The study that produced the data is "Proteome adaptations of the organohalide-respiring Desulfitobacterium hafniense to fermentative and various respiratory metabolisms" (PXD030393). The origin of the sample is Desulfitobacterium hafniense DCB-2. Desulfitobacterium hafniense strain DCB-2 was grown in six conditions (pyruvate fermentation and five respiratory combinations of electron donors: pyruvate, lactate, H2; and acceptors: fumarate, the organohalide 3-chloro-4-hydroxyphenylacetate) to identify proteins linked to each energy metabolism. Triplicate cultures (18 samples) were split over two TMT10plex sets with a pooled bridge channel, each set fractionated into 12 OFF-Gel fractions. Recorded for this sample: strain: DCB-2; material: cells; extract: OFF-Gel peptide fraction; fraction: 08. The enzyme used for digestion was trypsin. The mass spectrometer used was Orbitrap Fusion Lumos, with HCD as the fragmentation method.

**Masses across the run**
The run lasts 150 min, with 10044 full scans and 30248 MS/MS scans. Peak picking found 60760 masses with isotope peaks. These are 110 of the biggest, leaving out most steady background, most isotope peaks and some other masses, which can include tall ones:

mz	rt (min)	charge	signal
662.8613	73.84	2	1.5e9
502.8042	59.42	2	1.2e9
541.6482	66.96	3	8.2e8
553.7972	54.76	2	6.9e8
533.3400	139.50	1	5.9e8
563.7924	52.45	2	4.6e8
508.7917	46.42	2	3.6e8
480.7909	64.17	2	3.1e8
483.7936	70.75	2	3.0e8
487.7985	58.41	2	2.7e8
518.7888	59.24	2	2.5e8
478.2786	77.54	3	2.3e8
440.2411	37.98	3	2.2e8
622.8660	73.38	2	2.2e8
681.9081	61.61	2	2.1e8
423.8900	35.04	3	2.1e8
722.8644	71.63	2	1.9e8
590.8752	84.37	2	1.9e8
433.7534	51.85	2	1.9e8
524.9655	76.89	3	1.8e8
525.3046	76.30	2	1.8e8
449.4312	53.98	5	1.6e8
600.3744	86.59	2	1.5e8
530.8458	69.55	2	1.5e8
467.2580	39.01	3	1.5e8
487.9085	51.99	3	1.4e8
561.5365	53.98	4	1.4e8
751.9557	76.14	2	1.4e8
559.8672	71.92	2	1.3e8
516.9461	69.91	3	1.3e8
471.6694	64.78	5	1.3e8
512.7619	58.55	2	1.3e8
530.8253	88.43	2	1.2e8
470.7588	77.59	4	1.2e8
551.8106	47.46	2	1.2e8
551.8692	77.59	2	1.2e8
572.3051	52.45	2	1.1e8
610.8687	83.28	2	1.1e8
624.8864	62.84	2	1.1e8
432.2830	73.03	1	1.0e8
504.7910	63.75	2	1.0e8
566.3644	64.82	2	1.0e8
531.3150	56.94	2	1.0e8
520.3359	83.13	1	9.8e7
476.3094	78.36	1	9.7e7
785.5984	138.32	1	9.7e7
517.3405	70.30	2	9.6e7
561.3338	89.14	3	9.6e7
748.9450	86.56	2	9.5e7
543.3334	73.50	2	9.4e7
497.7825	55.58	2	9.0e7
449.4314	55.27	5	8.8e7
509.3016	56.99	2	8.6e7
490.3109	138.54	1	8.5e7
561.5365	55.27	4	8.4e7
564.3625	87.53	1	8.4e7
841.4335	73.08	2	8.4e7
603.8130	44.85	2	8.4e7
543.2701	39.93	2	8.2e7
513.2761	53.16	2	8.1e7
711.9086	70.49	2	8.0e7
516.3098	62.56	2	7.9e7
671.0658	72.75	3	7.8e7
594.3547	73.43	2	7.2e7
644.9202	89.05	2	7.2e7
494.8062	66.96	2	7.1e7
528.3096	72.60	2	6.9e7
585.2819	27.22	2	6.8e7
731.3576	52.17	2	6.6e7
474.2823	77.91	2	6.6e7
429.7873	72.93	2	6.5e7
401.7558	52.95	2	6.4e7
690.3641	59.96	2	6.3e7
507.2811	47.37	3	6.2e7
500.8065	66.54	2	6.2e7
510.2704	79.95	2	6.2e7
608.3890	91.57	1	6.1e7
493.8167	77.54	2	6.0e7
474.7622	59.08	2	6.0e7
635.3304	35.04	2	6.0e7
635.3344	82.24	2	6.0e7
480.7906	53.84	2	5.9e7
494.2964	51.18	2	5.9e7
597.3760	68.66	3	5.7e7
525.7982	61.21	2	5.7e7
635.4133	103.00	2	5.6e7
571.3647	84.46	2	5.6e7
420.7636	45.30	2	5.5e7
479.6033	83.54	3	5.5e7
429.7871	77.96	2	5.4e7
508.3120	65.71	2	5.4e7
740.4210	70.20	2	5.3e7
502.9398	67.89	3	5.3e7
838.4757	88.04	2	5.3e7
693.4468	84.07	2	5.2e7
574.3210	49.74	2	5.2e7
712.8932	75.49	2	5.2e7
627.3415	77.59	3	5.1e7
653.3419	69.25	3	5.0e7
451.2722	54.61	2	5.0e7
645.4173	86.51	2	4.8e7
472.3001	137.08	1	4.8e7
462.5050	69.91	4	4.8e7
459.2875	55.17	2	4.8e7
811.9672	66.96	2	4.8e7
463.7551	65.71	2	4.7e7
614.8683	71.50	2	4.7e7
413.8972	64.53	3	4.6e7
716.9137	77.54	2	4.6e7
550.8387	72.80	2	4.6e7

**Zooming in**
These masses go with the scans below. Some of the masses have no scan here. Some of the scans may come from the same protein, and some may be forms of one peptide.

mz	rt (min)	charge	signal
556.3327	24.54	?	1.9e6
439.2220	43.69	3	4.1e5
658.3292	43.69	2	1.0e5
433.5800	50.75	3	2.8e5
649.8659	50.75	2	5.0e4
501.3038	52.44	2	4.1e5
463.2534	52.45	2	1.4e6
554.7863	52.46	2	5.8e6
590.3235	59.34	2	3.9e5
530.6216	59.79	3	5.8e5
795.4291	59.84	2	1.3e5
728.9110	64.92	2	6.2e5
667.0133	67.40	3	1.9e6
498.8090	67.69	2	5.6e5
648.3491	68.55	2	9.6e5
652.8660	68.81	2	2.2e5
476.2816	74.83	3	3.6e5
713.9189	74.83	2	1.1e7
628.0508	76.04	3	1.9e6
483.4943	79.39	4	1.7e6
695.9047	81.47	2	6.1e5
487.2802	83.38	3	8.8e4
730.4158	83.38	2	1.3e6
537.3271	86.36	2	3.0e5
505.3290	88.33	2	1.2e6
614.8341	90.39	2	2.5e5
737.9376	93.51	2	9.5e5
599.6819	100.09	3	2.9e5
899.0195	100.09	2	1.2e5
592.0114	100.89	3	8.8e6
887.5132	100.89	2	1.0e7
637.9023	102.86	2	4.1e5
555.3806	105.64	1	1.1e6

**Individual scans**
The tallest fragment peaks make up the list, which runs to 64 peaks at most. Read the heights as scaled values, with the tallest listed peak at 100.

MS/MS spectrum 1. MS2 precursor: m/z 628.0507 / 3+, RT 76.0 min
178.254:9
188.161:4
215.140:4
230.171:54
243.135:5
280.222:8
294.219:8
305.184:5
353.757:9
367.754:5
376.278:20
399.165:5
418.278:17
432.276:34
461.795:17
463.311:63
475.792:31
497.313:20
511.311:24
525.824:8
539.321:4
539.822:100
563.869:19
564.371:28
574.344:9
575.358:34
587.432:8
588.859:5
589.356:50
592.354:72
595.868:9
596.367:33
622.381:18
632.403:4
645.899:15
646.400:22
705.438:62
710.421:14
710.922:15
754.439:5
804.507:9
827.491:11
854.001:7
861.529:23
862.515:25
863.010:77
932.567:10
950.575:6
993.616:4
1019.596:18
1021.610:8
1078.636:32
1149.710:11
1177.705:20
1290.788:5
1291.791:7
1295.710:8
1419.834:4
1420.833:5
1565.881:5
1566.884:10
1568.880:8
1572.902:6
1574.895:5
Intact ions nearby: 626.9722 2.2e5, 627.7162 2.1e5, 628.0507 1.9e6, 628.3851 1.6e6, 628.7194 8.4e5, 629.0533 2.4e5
Peak labels:
internal IE-CO	215.14
intact tag	230.17
internal IE	243.14
b1^2+	294.22
b2^2+	367.75
y1	376.28
b3^2+	432.28
y2	463.31
b4^2+	475.79
b5^2+	511.31
b6^2+	539.82
y3-H2O	574.34
b1	587.43
b7^2+	589.36
y3	592.35
b8^2+	645.90
b8^2+ 13C	646.40
y4	705.44
b9^2+	710.42
b9^2+ 13C	710.92
y5	804.51
y6	861.53
y7	932.57
b4	950.58
a5	993.62
y8	1019.60
b5	1021.61
b6	1078.64
a7	1149.71
b7	1177.71
b8	1290.79
b8 13C	1291.79
y10	1295.71
b9	1419.83
b9 13C	1420.83
Match: [+229.1629]-K[+229.1629]FESAGVIESK[+229.1629]
Confidence: 0.99
From: Global transcriptional regulator CodY (codY, B8FRG7)

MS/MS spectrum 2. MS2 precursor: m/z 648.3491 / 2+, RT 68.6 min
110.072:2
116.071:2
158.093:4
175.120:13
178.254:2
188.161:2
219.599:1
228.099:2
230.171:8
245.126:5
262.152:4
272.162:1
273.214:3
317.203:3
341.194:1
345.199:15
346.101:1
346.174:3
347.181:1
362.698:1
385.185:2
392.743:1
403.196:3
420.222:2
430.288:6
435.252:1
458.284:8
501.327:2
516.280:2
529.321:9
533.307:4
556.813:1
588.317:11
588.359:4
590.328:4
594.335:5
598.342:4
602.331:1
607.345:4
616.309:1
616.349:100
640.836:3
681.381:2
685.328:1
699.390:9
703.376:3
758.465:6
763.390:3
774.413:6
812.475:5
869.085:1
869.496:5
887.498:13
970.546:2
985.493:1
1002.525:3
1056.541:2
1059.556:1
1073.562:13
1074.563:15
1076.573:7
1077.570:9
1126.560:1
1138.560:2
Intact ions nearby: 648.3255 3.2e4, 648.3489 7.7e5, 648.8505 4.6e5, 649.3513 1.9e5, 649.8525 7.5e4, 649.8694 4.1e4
Peak labels:
y1-NH3	158.09
y1	175.12
intact tag	230.17
y2-NH3	245.13
y2	262.15
internal LAS	272.16
a1	317.20
b1	345.20
y3-NH3	346.17
y4-NH3	403.20
y4	420.22
a2	430.29
b2	458.28
a3	501.33
y5-NH3	516.28
b3	529.32
y5	533.31
a4	588.36
b4-H2O	598.34
b4	616.35
b5-CH4SO	699.39
y7-CH4SO	703.38
b5	763.39
y8-CH4SO	774.41
b6-CH4SO	812.48
b7-CH4SO	869.50
y9-CH4SO	887.50
b8-CH4SO	970.55
Match: [+229.1629]-DLASM[+15.9949]IGTSR
Confidence: 0.99
From: Transcriptional regulator, Crp/Fnr family (Dhaf_3071, B8G033)

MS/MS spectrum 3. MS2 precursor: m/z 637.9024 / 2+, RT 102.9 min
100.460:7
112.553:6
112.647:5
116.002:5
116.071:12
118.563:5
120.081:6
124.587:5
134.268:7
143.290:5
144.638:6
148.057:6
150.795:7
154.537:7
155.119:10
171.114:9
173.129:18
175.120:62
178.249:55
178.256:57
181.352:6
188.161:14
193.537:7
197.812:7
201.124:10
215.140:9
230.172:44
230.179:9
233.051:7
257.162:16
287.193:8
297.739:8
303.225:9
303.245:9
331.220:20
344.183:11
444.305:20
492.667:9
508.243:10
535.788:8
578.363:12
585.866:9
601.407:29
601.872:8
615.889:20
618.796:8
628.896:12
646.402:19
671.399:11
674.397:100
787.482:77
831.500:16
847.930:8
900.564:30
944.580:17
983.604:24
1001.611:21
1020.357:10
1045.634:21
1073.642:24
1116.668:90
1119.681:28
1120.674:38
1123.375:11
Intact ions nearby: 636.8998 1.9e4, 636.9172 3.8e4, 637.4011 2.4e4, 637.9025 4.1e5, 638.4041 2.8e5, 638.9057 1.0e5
Peak labels:
y1	175.12
intact tag	230.17
y2-NH3	257.16
a1	303.23
b1	331.22
internal LTE	344.18
b2	444.31
y5	601.41
p-H2O^2+	628.90
a4	646.40
b4	674.40
b5	787.48
y7	831.50
b6	900.56
y8	944.58
b7-H2O	983.60
b7	1001.61
Match: [+229.1629]-TLTELLTVR
Confidence: 0.99
From: Heat-inducible transcription repressor HrcA (hrcA, B8FUN6)

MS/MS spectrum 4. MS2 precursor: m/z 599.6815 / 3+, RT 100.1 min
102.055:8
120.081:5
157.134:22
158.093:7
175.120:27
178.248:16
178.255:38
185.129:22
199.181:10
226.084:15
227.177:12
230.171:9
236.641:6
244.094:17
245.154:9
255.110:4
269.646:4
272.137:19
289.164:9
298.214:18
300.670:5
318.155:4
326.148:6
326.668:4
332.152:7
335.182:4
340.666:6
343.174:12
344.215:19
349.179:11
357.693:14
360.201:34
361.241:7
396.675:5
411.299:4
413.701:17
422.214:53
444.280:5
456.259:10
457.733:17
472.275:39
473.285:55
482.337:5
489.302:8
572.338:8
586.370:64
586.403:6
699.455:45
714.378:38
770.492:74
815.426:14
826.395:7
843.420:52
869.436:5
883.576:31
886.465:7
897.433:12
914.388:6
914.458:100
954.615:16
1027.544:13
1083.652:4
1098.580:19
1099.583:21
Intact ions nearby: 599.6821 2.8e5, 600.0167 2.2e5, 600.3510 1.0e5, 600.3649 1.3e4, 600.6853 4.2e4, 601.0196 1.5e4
Peak labels:
immonium E	102.06
internal AI-CO	157.13
y1-NH3	158.09
y1	175.12
internal AI	185.13
internal IL-CO	199.18
internal NE-H2O	226.08
internal IL	227.18
intact tag	230.17
internal NE	244.09
y2-NH3	272.14
y2	289.16
internal IAI	298.21
y3-NH3	343.17
b1	344.22
y3	360.20
internal IAIL	411.30
a2	444.28
y4-NH3	456.26
b2	472.28
y4	473.29
a3	572.34
y5	586.37
y6	699.46
b4	714.38
y7	770.49
a5	815.43
b5-NH3	826.40
b5	843.42
y8	883.58
a6	886.47
b6-NH3	897.43
b6	914.46
y9	954.62
b7	1027.54
y10	1083.65
b8	1098.58
b8 13C	1099.58
Match: [+229.1629]-NQQNEAIAILLANR
Confidence: 0.99
From: Cytoplasmic chaperone TorD family protein (Dhaf_4691, B8FXT7)

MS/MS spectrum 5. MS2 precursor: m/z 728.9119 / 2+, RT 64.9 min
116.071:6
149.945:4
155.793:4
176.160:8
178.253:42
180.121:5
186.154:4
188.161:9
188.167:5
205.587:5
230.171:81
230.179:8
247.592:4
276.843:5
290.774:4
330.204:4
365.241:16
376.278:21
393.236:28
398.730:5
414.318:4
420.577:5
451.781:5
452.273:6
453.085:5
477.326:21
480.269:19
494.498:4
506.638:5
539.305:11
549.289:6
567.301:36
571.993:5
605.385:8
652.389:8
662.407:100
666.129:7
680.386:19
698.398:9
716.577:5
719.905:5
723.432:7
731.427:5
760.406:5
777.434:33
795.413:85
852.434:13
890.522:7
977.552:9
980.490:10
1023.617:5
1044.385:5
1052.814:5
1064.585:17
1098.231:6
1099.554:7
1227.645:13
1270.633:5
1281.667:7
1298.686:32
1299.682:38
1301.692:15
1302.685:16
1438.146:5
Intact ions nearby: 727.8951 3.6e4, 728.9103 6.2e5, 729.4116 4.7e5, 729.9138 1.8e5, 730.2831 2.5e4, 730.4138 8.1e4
Peak labels:
intact tag	230.17
a1	365.24
y1	376.28
b1	393.24
a2	452.27
y2	477.33
b2	480.27
a3	539.31
b3-H2O	549.29
b3	567.30
y3	605.39
a4	652.39
y4	662.41
b4	680.39
p-H2O^2+	719.91
y5-NH3	760.41
y5	777.43
b5	795.41
b6	852.43
y6	890.52
y7	977.55
b7	980.49
y8	1064.59
Match: [+229.1629]-YSSLN[+0.9840]GQTK[+229.1629]
Confidence: 0.99
From: DegT/DnrJ/EryC1/StrS aminotransferase (Dhaf_1037, B8FZM3)

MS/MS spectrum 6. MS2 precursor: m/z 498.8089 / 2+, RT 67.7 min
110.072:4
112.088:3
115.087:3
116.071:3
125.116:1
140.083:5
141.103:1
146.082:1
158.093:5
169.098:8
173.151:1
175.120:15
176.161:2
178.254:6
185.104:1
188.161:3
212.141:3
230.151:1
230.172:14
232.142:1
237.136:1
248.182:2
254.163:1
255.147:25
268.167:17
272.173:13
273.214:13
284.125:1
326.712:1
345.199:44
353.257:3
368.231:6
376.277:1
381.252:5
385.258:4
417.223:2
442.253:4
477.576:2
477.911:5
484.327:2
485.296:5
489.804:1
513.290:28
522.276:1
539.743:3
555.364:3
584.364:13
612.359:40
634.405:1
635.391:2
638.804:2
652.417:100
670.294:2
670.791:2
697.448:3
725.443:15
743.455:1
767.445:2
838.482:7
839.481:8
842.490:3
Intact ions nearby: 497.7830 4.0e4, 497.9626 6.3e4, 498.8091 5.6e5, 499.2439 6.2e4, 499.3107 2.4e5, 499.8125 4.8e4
Peak labels:
immonium R-NH3	112.09
internal PA-CO	141.10
y1-NH3	158.09
internal PA	169.10
y1	175.12
intact tag	230.17
y2-H2O	254.16
y2-NH3	255.15
internal PAV	268.17
y2	272.17
y6^2+	326.71
b1	345.20
y3-NH3	368.23
internal PAVL	381.25
y3	385.26
b2	442.25
y4	484.33
a3	485.30
p-H2O^2+	489.80
b3	513.29
y5	555.36
a4	584.36
b4	612.36
y6-NH3	635.39
y6	652.42
a5	697.45
b5	725.44
Match: [+229.1629]-DPAVLPR
Confidence: 0.99
From: Polysaccharide biosynthesis protein (Dhaf_4497, B8FWK0)

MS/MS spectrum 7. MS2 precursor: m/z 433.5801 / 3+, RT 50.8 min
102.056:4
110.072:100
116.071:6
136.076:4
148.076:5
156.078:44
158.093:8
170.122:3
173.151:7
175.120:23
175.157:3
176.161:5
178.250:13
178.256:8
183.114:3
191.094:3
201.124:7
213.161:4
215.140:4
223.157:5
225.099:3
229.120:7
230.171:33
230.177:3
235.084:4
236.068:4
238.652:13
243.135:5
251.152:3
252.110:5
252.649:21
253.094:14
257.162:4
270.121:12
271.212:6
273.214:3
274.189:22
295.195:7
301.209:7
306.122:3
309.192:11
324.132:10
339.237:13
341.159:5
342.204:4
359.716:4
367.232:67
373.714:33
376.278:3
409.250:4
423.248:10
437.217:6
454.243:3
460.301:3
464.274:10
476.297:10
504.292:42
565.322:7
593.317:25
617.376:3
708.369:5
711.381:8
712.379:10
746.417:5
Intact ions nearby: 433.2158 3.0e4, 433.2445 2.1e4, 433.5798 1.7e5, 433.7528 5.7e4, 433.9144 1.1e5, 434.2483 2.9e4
Peak labels:
immonium E	102.06
immonium H	110.07
y1	156.08
internal EV-CO	201.12
internal VL	213.16
internal IE-CO	215.14
internal HI-CO	223.16
internal EV	229.12
intact tag	230.17
internal IE	243.14
internal HI	251.15
y2-H2O	252.11
b2^2+	252.65
y2-NH3	253.09
y2	270.12
b3^2+	309.19
y3-NH3	324.13
a1	339.24
y3	341.16
internal IEV	342.20
b1	367.23
b4^2+	373.71
b5^2+	423.25
y4-NH3	437.22
y4	454.24
a2	476.30
b2	504.29
b3	617.38
b4	746.42
Match: [+229.1629]-HHIEVLANH
Confidence: 0.99
From: Pyrimidine-nucleoside phosphorylase (Dhaf_3447, B8FPN3)

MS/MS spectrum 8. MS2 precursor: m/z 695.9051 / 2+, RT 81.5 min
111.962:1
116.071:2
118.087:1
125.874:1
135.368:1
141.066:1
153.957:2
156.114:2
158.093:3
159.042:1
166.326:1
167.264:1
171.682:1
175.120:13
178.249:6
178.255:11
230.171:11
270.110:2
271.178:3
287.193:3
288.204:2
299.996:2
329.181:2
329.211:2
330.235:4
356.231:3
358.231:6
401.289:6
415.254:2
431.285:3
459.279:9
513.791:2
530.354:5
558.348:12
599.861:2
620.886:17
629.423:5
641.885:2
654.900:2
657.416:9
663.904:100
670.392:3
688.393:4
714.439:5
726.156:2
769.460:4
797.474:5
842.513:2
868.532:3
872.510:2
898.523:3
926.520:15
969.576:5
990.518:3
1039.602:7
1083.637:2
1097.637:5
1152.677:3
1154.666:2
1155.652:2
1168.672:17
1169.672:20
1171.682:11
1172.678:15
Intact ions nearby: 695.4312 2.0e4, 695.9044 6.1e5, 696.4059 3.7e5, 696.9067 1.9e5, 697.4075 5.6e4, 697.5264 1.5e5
Peak labels:
y1-NH3	158.09
y1	175.12
intact tag	230.17
y2-NH3	271.18
b1	287.19
y2	288.20
a2	330.24
b2	358.23
y3	401.29
a3	431.29
b3	459.28
a4	530.35
b4	558.35
a5	629.42
b5	657.42
p-CH4SO^2+	663.90
y6-CH4SO	670.39
b6	714.44
y7-CH4SO	769.46
b7-CH4SO	797.47
y8-CH4SO	868.53
b8-CH4SO	926.52
y9-CH4SO	969.58
b8	990.52
b9-CH4SO	1039.60
Match: [+229.1629]-GATVVGM[+15.9949]EILR
Confidence: 0.99
From: Global transcriptional regulator CodY (codY, B8FRG7)

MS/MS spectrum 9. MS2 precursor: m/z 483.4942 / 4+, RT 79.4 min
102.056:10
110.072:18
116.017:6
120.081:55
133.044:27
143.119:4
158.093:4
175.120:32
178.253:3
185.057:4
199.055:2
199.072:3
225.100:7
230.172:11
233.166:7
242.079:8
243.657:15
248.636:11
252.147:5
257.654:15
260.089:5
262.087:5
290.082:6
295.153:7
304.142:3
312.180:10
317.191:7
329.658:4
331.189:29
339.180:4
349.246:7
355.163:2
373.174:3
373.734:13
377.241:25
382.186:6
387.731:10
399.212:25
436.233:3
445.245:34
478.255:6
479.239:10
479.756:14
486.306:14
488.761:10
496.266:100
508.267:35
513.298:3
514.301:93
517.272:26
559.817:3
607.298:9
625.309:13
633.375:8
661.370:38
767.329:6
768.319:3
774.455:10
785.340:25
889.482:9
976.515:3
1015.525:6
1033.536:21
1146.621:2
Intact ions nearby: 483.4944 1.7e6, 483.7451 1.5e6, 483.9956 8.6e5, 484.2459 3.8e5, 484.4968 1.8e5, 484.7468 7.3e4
Peak labels:
immonium E	102.06
immonium H	110.07
immonium F	120.08
immonium C(cam)	133.04
y1-NH3	158.09
y1	175.12
internal SH	225.10
intact tag	230.17
internal DSG-H2O	242.08
y4^2+	248.64
b2^2+	257.65
internal DSG	260.09
internal C[+57.0215]E-CO	262.09
internal C[+57.0215]E	290.08
y2-NH3	295.15
y2	312.18
b3^2+	331.19
a1	349.25
internal IDSG	373.17
b1	377.24
y3-NH3	382.19
b4^2+	387.73
y3	399.21
b5^2+	445.25
y4-H2O	478.26
p-NH3^4+	479.24
b6-H2O^2+	479.76
a2	486.31
b6^2+	488.76
y4	496.27
b7-H2O^2+	508.27
b2	514.30
b7^2+	517.27
y5-H2O	607.30
y5	625.31
a3	633.38
b3	661.37
y6-H2O	767.33
y6-NH3	768.32
b4	774.46
y6	785.34
b5	889.48
b6	976.52
b7-H2O	1015.53
b7	1033.54
b8	1146.62
Match: [+229.1629]-FHFIDSGIC[+57.0215]EPSHR
Confidence: 0.99
From: Phosphatidylserine decarboxylase proenzyme (psd, B8FQ96)

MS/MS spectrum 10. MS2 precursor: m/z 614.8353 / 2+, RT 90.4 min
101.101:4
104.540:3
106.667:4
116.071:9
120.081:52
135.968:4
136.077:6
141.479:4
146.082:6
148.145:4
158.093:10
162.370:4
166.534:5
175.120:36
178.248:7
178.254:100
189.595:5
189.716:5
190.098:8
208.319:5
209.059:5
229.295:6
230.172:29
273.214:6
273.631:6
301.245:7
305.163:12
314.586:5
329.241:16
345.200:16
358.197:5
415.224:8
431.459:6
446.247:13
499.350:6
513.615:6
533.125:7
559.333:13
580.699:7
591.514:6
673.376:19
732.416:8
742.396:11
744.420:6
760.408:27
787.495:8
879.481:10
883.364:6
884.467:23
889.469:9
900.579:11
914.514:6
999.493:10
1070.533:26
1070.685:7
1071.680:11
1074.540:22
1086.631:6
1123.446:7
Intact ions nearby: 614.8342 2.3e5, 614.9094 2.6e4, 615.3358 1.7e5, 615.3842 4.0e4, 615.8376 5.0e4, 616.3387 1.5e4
Peak labels:
immonium F	120.08
y1-NH3	158.09
y1	175.12
intact tag	230.17
y2-NH3	305.16
b1	345.20
b2	446.25
b3	559.33
b4	673.38
a5	732.42
b5-H2O	742.40
b5	760.41
y7	884.47
b6-H2O	889.47
Match: [+229.1629]-DTINSFFR
Confidence: 0.99
From: Putative PAS/PAC sensor protein (Dhaf_1749, B8FPY1)

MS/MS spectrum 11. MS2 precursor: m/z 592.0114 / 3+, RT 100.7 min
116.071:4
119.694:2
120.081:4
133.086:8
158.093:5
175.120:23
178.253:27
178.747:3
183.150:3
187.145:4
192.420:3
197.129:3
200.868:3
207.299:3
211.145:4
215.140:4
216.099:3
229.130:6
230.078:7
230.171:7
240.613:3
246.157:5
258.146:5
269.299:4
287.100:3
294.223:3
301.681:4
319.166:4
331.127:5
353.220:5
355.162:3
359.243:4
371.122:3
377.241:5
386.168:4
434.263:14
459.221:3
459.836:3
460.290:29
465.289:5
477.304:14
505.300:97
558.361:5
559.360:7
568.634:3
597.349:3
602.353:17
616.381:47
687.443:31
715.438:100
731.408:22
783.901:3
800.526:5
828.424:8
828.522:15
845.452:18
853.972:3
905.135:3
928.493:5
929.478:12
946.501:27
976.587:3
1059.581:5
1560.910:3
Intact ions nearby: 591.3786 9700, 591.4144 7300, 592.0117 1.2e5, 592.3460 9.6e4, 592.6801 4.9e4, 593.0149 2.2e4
Peak labels:
immonium F	120.08
y1-NH3	158.09
y1	175.12
internal PL-CO	183.15
internal IT-CO	187.15
internal IT-H2O	197.13
internal PL	211.15
internal IT	215.14
internal TN	216.10
y2-NH3	229.13
internal ND	230.08
intact tag	230.17
y2	246.16
internal GVT	258.15
internal NDG	287.10
internal TND	331.13
y3	359.24
b1	377.24
internal NDGV	386.17
b2	434.26
y4	460.29
a3	477.30
b3	505.30
y5	559.36
b4	602.35
y6	616.38
a5	687.44
b5	715.44
y7	731.41
a6	800.53
y8-NH3	828.42
b6	828.52
y8	845.45
y9-H2O	928.49
y9-NH3	929.48
y9	946.50
y10	1059.58
Match: [+229.1629]-FGAPLITNDGVTIAR
Confidence: 0.99
From: Chaperonin GroEL (groEL, B8FNT7)

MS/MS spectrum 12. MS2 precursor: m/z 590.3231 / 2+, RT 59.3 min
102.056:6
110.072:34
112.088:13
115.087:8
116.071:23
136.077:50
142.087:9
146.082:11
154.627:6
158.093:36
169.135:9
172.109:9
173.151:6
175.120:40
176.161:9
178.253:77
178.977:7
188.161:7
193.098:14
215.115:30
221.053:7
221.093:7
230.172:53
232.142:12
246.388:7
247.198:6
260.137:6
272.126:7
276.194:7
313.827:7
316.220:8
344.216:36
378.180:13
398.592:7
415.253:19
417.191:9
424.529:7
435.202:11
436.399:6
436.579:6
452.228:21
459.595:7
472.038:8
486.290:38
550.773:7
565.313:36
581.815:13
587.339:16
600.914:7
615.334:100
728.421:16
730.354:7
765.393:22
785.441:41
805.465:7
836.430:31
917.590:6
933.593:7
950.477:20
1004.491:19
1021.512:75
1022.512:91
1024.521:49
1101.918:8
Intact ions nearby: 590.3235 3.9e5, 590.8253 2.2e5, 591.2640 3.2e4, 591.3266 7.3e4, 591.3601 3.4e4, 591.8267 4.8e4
Peak labels:
immonium E	102.06
immonium R-NH3	112.09
immonium Y	136.08
y1-NH3	158.09
y1	175.12
internal GY-CO	193.10
y2-NH3	215.12
internal GY	221.09
intact tag	230.17
y2	232.14
internal AAE	272.13
a1	316.22
b1	344.22
y3-NH3	378.18
b2	415.25
y4-NH3	435.20
y4	452.23
b3	486.29
y5	565.31
p-NH3^2+	581.82
a4	587.34
b4	615.33
b5	728.42
y7	765.39
b6	785.44
y8	836.43
Match: [+229.1629]-NAAEIGYGR
Confidence: 0.99
From: DinB-like domain-containing protein (Dhaf_2401, B8FTJ5)

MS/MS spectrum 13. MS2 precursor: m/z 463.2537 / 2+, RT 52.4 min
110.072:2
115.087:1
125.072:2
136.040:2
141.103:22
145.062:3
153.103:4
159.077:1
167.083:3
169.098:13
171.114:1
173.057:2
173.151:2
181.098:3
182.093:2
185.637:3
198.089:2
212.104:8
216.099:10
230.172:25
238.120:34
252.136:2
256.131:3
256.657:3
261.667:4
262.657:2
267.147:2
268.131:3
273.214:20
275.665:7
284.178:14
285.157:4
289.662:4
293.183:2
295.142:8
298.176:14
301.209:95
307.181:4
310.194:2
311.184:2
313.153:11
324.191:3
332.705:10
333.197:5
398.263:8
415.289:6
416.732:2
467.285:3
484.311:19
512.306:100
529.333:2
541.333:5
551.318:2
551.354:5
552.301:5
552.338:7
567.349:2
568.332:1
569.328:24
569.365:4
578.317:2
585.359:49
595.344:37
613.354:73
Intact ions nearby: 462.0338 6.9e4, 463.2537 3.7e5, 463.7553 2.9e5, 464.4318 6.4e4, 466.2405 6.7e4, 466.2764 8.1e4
Peak labels: none
Match: no peptide assigned

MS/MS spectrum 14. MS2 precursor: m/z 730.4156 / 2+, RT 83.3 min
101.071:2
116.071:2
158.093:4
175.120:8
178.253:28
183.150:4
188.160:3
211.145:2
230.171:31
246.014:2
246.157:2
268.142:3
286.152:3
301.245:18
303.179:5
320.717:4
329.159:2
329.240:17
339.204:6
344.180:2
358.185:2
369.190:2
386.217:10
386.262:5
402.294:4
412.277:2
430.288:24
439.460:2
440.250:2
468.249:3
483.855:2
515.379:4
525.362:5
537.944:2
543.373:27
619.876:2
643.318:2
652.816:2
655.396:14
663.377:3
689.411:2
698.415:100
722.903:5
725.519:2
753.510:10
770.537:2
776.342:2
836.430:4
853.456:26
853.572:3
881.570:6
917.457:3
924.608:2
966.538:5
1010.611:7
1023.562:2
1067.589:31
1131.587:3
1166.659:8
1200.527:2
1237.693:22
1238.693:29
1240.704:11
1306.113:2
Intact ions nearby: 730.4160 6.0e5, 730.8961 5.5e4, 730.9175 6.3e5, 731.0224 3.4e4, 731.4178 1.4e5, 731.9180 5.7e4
Peak labels:
immonium Q	101.07
y1-NH3	158.09
y1	175.12
intact tag	230.17
y2	246.16
y3-NH3	286.15
a1	301.25
y3	303.18
b1	329.24
internal PLQ	339.20
y4-CH4SO	386.22
a2	402.29
b2-H2O	412.28
b2	430.29
internal PLQE	468.25
a3	515.38
b3-H2O	525.36
b3	543.37
y6-CH4SO	643.32
p-CH4SO^2+	698.42
a5	725.52
b5	753.51
y8-CH4SO	853.46
a6	853.57
b6	881.57
y8	917.46
y9-CH4SO	966.54
b7	1010.61
y10-CH4SO	1067.59
y10	1131.59
Match: [+229.1629]-VTLPLQEM[+15.9949]GAR
Confidence: 0.99
From: 3-phosphoshikimate 1-carboxyvinyltransferase (aroA, B8G2R0)

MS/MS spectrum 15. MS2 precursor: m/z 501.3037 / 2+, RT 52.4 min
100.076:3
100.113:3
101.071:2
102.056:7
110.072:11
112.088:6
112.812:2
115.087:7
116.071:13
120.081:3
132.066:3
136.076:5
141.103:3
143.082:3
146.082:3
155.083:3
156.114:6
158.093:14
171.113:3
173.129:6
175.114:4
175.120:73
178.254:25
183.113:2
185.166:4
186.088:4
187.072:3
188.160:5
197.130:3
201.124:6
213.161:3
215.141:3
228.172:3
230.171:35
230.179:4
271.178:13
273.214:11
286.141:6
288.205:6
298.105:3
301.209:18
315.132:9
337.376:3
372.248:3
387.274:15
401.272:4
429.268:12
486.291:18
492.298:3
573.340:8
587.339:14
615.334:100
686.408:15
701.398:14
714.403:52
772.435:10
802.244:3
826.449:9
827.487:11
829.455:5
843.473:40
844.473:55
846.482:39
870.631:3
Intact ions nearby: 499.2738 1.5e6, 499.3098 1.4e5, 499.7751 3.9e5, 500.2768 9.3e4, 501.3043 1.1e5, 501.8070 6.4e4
Peak labels:
immonium Q	101.07
immonium E	102.06
immonium R-NH3	112.09
y1-NH3	158.09
y1	175.12
internal VI-CO	185.17
internal QG	186.09
internal GE	187.07
internal VI	213.16
intact tag	230.17
y2-NH3	271.18
a1	273.21
internal GEV	286.14
y2	288.21
b1	301.21
internal QGE	315.13
y3	387.27
a2	401.27
b2	429.27
b3	486.29
p-H2O^2+	492.30
y5	573.34
a4	587.34
b4	615.33
a5	686.41
y6	701.40
b5	714.40
b6	827.49
Match: [+229.1629]-AQGEVIR
Confidence: 0.99
From: Bifunctional protein GlmU (glmU, B8FY55)

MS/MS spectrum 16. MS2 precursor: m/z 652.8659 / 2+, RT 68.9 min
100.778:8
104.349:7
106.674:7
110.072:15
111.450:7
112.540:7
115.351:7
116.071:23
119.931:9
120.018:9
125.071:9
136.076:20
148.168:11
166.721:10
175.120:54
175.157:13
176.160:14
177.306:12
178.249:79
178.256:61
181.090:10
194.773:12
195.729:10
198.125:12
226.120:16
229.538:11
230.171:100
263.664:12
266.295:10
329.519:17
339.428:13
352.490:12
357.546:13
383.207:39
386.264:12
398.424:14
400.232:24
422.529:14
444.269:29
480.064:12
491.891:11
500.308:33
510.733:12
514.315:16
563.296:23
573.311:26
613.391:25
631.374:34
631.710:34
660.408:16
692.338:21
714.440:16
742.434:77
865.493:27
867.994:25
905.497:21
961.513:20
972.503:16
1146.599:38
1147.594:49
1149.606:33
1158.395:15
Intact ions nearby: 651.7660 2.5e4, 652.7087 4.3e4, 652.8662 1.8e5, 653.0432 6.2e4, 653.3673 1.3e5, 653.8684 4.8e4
Peak labels:
immonium Y	136.08
y1	175.12
intact tag	230.17
y3-NH3	383.21
y3	400.23
b3	500.31
y4	563.30
b4	613.39
y5	692.34
a5	714.44
b5	742.43
b6	905.50
y8	961.51
Match: [+229.1629]-NGVLEYPQR
Confidence: 0.99
From: CRISPR-associated protein Cas5 (Dhaf_2183, B8FSK6)

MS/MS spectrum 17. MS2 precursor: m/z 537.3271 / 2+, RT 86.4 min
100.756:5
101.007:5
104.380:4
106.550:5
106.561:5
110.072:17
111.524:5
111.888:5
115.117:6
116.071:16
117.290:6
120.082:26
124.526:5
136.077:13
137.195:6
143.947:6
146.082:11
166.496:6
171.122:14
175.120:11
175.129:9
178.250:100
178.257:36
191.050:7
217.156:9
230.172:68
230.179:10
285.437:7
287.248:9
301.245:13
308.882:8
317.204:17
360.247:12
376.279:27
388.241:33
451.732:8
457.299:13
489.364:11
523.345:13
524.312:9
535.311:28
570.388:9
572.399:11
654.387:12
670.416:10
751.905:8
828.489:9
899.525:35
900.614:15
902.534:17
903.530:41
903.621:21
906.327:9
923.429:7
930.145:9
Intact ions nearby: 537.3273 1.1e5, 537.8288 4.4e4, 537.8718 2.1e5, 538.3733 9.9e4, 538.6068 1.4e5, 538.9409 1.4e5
Peak labels: none
Match: unassigned

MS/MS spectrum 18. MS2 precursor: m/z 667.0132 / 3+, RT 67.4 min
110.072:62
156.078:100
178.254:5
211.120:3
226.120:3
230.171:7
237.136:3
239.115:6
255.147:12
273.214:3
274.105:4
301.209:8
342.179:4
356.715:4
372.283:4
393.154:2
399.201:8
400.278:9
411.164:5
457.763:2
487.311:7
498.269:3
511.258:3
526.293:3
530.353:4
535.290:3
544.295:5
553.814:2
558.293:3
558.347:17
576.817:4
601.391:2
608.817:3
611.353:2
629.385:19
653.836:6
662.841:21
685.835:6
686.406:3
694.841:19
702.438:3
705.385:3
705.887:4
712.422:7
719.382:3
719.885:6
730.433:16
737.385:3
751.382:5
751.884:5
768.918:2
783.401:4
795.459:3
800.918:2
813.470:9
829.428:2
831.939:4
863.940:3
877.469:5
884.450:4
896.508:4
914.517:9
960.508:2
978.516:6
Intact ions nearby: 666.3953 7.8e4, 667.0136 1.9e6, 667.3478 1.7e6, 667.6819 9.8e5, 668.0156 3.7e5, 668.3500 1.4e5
Peak labels:
immonium H	110.07
y1	156.08
internal TH-CO	211.12
intact tag	230.17
y2-H2O	237.14
internal TH	239.12
y2	255.15
a1	273.21
internal TGD	274.11
b1	301.21
y3	342.18
a2	372.28
y4	399.20
b2	400.28
internal HTGD	411.16
b3	487.31
y5	498.27
y10^2+	511.26
a4	530.35
b9^2+	558.29
b4	558.35
a5	601.39
b10^2+	608.82
y6	611.35
b5	629.39
b12^2+	694.84
a6	702.44
b6-H2O	712.42
b6	730.43
b13^2+	751.38
b13^2+ 13C	751.88
y8	783.40
b14^2+	800.92
b7-CH4SO	813.47
b15^2+	829.43
b16-H2O^2+	863.94
b7	877.47
y9	884.45
b8-CH4SO	914.52
b8-H2O	960.51
b8	978.52
Match: [+229.1629]-AVSAATM[+15.9949]THTGDIVGSVH
Confidence: 0.99
From: non-specific serine/threonine protein kinase (Dhaf_3844, B8FS72)

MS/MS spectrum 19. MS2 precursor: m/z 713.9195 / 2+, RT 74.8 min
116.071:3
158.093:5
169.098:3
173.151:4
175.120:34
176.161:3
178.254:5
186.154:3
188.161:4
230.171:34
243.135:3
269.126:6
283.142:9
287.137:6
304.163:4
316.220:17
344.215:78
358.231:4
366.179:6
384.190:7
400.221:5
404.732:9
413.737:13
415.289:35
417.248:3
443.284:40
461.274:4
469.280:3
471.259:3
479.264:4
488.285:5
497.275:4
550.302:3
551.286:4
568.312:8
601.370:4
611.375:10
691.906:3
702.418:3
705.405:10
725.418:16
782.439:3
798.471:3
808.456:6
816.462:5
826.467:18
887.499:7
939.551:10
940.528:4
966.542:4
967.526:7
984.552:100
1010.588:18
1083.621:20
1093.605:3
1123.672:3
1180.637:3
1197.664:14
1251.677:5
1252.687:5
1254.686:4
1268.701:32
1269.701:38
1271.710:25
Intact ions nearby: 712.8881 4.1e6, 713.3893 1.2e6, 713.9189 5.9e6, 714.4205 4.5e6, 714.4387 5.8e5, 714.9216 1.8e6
Peak labels:
y1-NH3	158.09
internal PA	169.10
y1	175.12
intact tag	230.17
internal IE	243.14
internal PAN	283.14
y2-NH3	287.14
y2	304.16
a1	316.22
b1	344.22
internal PANT	384.19
y3-NH3	400.22
a2	415.29
y3	417.25
b2	443.28
y4-NH3	471.26
y4	488.29
internal PANTL	497.28
internal PANTLA	568.31
y5	601.37
b4	611.38
y6	702.42
p-NH3^2+	705.41
b5	725.42
a6	798.47
b6-H2O	808.46
y7	816.46
b6	826.47
y8	887.50
b7	939.55
y9-H2O	966.54
y9-NH3	967.53
y9	984.55
b8	1010.59
y10	1083.62
b9	1123.67
Match: [+229.1629]-NVPANTLAIER
Confidence: 0.99
From: Bifunctional protein GlmU (glmU, B8FY55)

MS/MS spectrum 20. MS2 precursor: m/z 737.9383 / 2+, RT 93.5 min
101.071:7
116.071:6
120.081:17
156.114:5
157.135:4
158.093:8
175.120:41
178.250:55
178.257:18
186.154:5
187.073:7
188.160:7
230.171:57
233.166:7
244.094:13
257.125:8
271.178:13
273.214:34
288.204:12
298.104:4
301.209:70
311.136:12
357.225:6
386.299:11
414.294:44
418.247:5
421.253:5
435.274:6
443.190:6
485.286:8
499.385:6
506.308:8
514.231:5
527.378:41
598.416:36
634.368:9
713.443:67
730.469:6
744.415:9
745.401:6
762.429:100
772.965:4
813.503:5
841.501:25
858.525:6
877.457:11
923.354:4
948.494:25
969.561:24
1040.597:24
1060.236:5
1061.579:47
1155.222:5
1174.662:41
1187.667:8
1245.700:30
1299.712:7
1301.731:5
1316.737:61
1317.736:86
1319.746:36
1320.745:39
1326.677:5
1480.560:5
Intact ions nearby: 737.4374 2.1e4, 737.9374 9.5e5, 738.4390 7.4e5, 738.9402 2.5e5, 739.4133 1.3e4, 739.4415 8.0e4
Peak labels:
immonium Q	101.07
immonium F	120.08
y1-NH3	158.09
y1	175.12
internal AD	187.07
intact tag	230.17
internal DQ	244.09
internal QQ	257.13
y2-NH3	271.18
a1	273.21
y2	288.20
b1	301.21
a2	386.30
b2	414.29
y3-NH3	418.25
y3	435.27
internal ADQQ	443.19
a3	499.39
y4	506.31
b3	527.38
b4	598.42
y5	634.37
b5	713.44
y6-NH3	745.40
y6	762.43
a6	813.50
b6	841.50
y7	877.46
y8	948.49
b7	969.56
b8	1040.60
y9	1061.58
y10	1174.66
b9	1187.67
Match: [+229.1629]-AILADQQAFLR
Confidence: 0.99
From: Cytoplasmic chaperone TorD family protein (Dhaf_4691, B8FXT7)

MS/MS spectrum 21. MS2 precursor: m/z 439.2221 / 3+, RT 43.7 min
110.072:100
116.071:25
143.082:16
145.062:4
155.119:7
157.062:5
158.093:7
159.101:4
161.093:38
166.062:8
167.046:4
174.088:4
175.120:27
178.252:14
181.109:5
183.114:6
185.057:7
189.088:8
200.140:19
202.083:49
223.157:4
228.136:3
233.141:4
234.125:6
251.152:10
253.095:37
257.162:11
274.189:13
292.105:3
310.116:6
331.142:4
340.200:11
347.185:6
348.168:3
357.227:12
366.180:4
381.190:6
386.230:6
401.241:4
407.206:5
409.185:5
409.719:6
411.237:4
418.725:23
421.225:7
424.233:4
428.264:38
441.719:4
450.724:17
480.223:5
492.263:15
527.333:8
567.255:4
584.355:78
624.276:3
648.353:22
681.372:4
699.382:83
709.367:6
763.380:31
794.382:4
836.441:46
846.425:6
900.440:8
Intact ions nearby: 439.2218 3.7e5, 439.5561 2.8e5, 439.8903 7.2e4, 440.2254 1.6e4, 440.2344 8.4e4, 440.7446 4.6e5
Peak labels:
immonium H	110.07
y1-NH3	158.09
a2	161.09
y1	175.12
b2	189.09
internal GVA	228.14
y2-NH3	257.16
y2	274.19
internal HDG	310.12
y3-CH4SO	357.23
internal IHD	366.18
internal HDGV	409.19
y8-CH4SO^2+	418.73
y3	421.23
y4-CH4SO	428.26
y8-H2O^2+	441.72
y8^2+	450.72
internal NIHD	480.22
y4	492.26
y5-CH4SO	527.33
y6-CH4SO	584.36
y6	648.35
y7-CH4SO	699.38
y7	763.38
y8-CH4SO	836.44
y8	900.44
Match: TSNIHDGVAM[+15.9949]VR
Confidence: 0.99
From: Peptidase M24 (Dhaf_4587, B8FWU0)

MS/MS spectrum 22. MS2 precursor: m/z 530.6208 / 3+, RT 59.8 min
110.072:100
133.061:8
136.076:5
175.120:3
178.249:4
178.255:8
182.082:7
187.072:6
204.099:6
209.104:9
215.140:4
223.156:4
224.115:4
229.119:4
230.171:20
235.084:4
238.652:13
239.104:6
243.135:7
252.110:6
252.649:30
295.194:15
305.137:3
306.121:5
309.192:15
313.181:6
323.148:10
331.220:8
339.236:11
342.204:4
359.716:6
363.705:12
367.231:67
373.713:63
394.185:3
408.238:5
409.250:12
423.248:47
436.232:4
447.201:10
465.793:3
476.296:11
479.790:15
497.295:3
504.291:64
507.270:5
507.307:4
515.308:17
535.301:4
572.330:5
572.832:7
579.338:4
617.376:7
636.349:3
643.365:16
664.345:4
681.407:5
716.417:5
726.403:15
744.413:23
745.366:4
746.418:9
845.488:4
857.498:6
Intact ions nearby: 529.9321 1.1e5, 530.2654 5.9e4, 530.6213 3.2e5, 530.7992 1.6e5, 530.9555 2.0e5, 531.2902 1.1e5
Relative to scan 7, the neutral mass is about 291.12 Da heavier. Shared peaks include scan 7's b1, b2, b2^2+, b3, b3^2+, b4, b4^2+ and b5^2+. Moved by the same mass: scan 7's y1 to 447.20 (y4 here), y4 to 745.37 (y7 here).
Peak labels:
immonium H	110.07
immonium Y	136.08
y1	182.08
internal HA	209.10
internal IE-CO	215.14
internal NH-CO	224.12
internal EV	229.12
intact tag	230.17
y2	239.10
internal IE	243.14
internal NH	252.11
b2^2+	252.65
b3^2+	309.19
internal ANH	323.15
a1	339.24
internal IEV	342.20
b1	367.23
b4^2+	373.71
internal ANHA	394.19
b5^2+	423.25
internal LANH	436.23
y4	447.20
a2	476.30
b6^2+	479.79
b2	504.29
b7^2+	515.31
b8^2+	572.33
b8^2+ 13C	572.83
b3	617.38
y7	745.37
b4	746.42
b5	845.49
Match: [+229.1629]-HHIEVLANHAGY
Confidence: 0.99
From: Pyrimidine-nucleoside phosphorylase (Dhaf_3447, B8FPN3)

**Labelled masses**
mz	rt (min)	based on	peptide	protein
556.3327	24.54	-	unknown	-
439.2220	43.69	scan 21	TSNIHDGVAM[+15.9949]VR	Peptidase M24 (B8FWU0)
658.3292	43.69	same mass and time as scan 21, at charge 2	TSNIHDGVAM[+15.9949]VR	Peptidase M24 (B8FWU0)
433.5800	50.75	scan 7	[+229.1629]-HHIEVLANH	Pyrimidine-nucleoside phosphorylase (B8FPN3)
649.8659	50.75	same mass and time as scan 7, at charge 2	[+229.1629]-HHIEVLANH	Pyrimidine-nucleoside phosphorylase (B8FPN3)
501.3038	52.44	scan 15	[+229.1629]-AQGEVIR	glmU
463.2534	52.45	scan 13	unknown	-
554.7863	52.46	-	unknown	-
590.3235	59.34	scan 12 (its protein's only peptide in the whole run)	[+229.1629]-NAAEIGYGR	DinB-like domain-containing protein (B8FTJ5) (rests on one peptide)
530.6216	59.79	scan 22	[+229.1629]-HHIEVLANHAGY	Pyrimidine-nucleoside phosphorylase (B8FPN3)
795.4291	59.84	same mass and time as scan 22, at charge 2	[+229.1629]-HHIEVLANHAGY	Pyrimidine-nucleoside phosphorylase (B8FPN3)
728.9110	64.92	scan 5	[+229.1629]-YSSLN[+0.9840]GQTK[+229.1629]	DegT/DnrJ/EryC1/StrS aminotransferase (B8FZM3)
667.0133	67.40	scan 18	[+229.1629]-AVSAATM[+15.9949]THTGDIVGSVH	non-specific serine/threonine protein kinase (B8FS72)
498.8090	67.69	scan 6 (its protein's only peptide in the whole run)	[+229.1629]-DPAVLPR	Polysaccharide biosynthesis protein (B8FWK0) (rests on one peptide)
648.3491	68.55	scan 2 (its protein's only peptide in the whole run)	[+229.1629]-DLASM[+15.9949]IGTSR	Transcriptional regulator, Crp/Fnr family (B8G033) (rests on one peptide)
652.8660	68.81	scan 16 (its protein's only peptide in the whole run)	[+229.1629]-NGVLEYPQR	CRISPR-associated protein Cas5 (B8FSK6) (rests on one peptide)
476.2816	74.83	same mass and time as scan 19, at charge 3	[+229.1629]-NVPANTLAIER	glmU
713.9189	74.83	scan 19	[+229.1629]-NVPANTLAIER	glmU
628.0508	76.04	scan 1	[+229.1629]-K[+229.1629]FESAGVIESK[+229.1629]	codY
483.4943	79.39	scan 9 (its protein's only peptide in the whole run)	[+229.1629]-FHFIDSGIC[+57.0215]EPSHR	psd (rests on one peptide)
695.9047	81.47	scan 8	[+229.1629]-GATVVGM[+15.9949]EILR	codY
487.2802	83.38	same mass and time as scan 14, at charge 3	[+229.1629]-VTLPLQEM[+15.9949]GAR	aroA
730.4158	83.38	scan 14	[+229.1629]-VTLPLQEM[+15.9949]GAR	aroA
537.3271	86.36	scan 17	unknown	-
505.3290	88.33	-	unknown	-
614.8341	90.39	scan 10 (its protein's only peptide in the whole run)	[+229.1629]-DTINSFFR	Putative PAS/PAC sensor protein (B8FPY1) (rests on one peptide)
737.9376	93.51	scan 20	[+229.1629]-AILADQQAFLR	Cytoplasmic chaperone TorD family protein (B8FXT7)
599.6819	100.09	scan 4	[+229.1629]-NQQNEAIAILLANR	Cytoplasmic chaperone TorD family protein (B8FXT7)
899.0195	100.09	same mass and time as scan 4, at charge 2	[+229.1629]-NQQNEAIAILLANR	Cytoplasmic chaperone TorD family protein (B8FXT7)
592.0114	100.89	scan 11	[+229.1629]-FGAPLITNDGVTIAR	groEL
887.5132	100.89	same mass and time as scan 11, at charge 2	[+229.1629]-FGAPLITNDGVTIAR	groEL
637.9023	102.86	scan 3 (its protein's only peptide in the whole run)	[+229.1629]-TLTELLTVR	hrcA (rests on one peptide)
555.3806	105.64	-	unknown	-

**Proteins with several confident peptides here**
- Scans 1 and 8: 2 peptides of Global transcriptional regulator CodY (codY, B8FRG7). These scans cover residues 148-158 and 225-235 of its 262 residues.
- Scans 4 and 20: 2 peptides of Cytoplasmic chaperone TorD family protein (Dhaf_4691, B8FXT7). These scans cover residues 2-15 and 171-181 of its 228 residues.
- Scans 7 and 22: 2 peptides of Pyrimidine-nucleoside phosphorylase (Dhaf_3447, B8FPN3). These scans cover residues 334-345 of its 430 residues.
- Scans 15 and 19: 2 peptides of Bifunctional protein GlmU (glmU, B8FY55). These scans cover residues 206-212 and 428-438 of its 453 residues.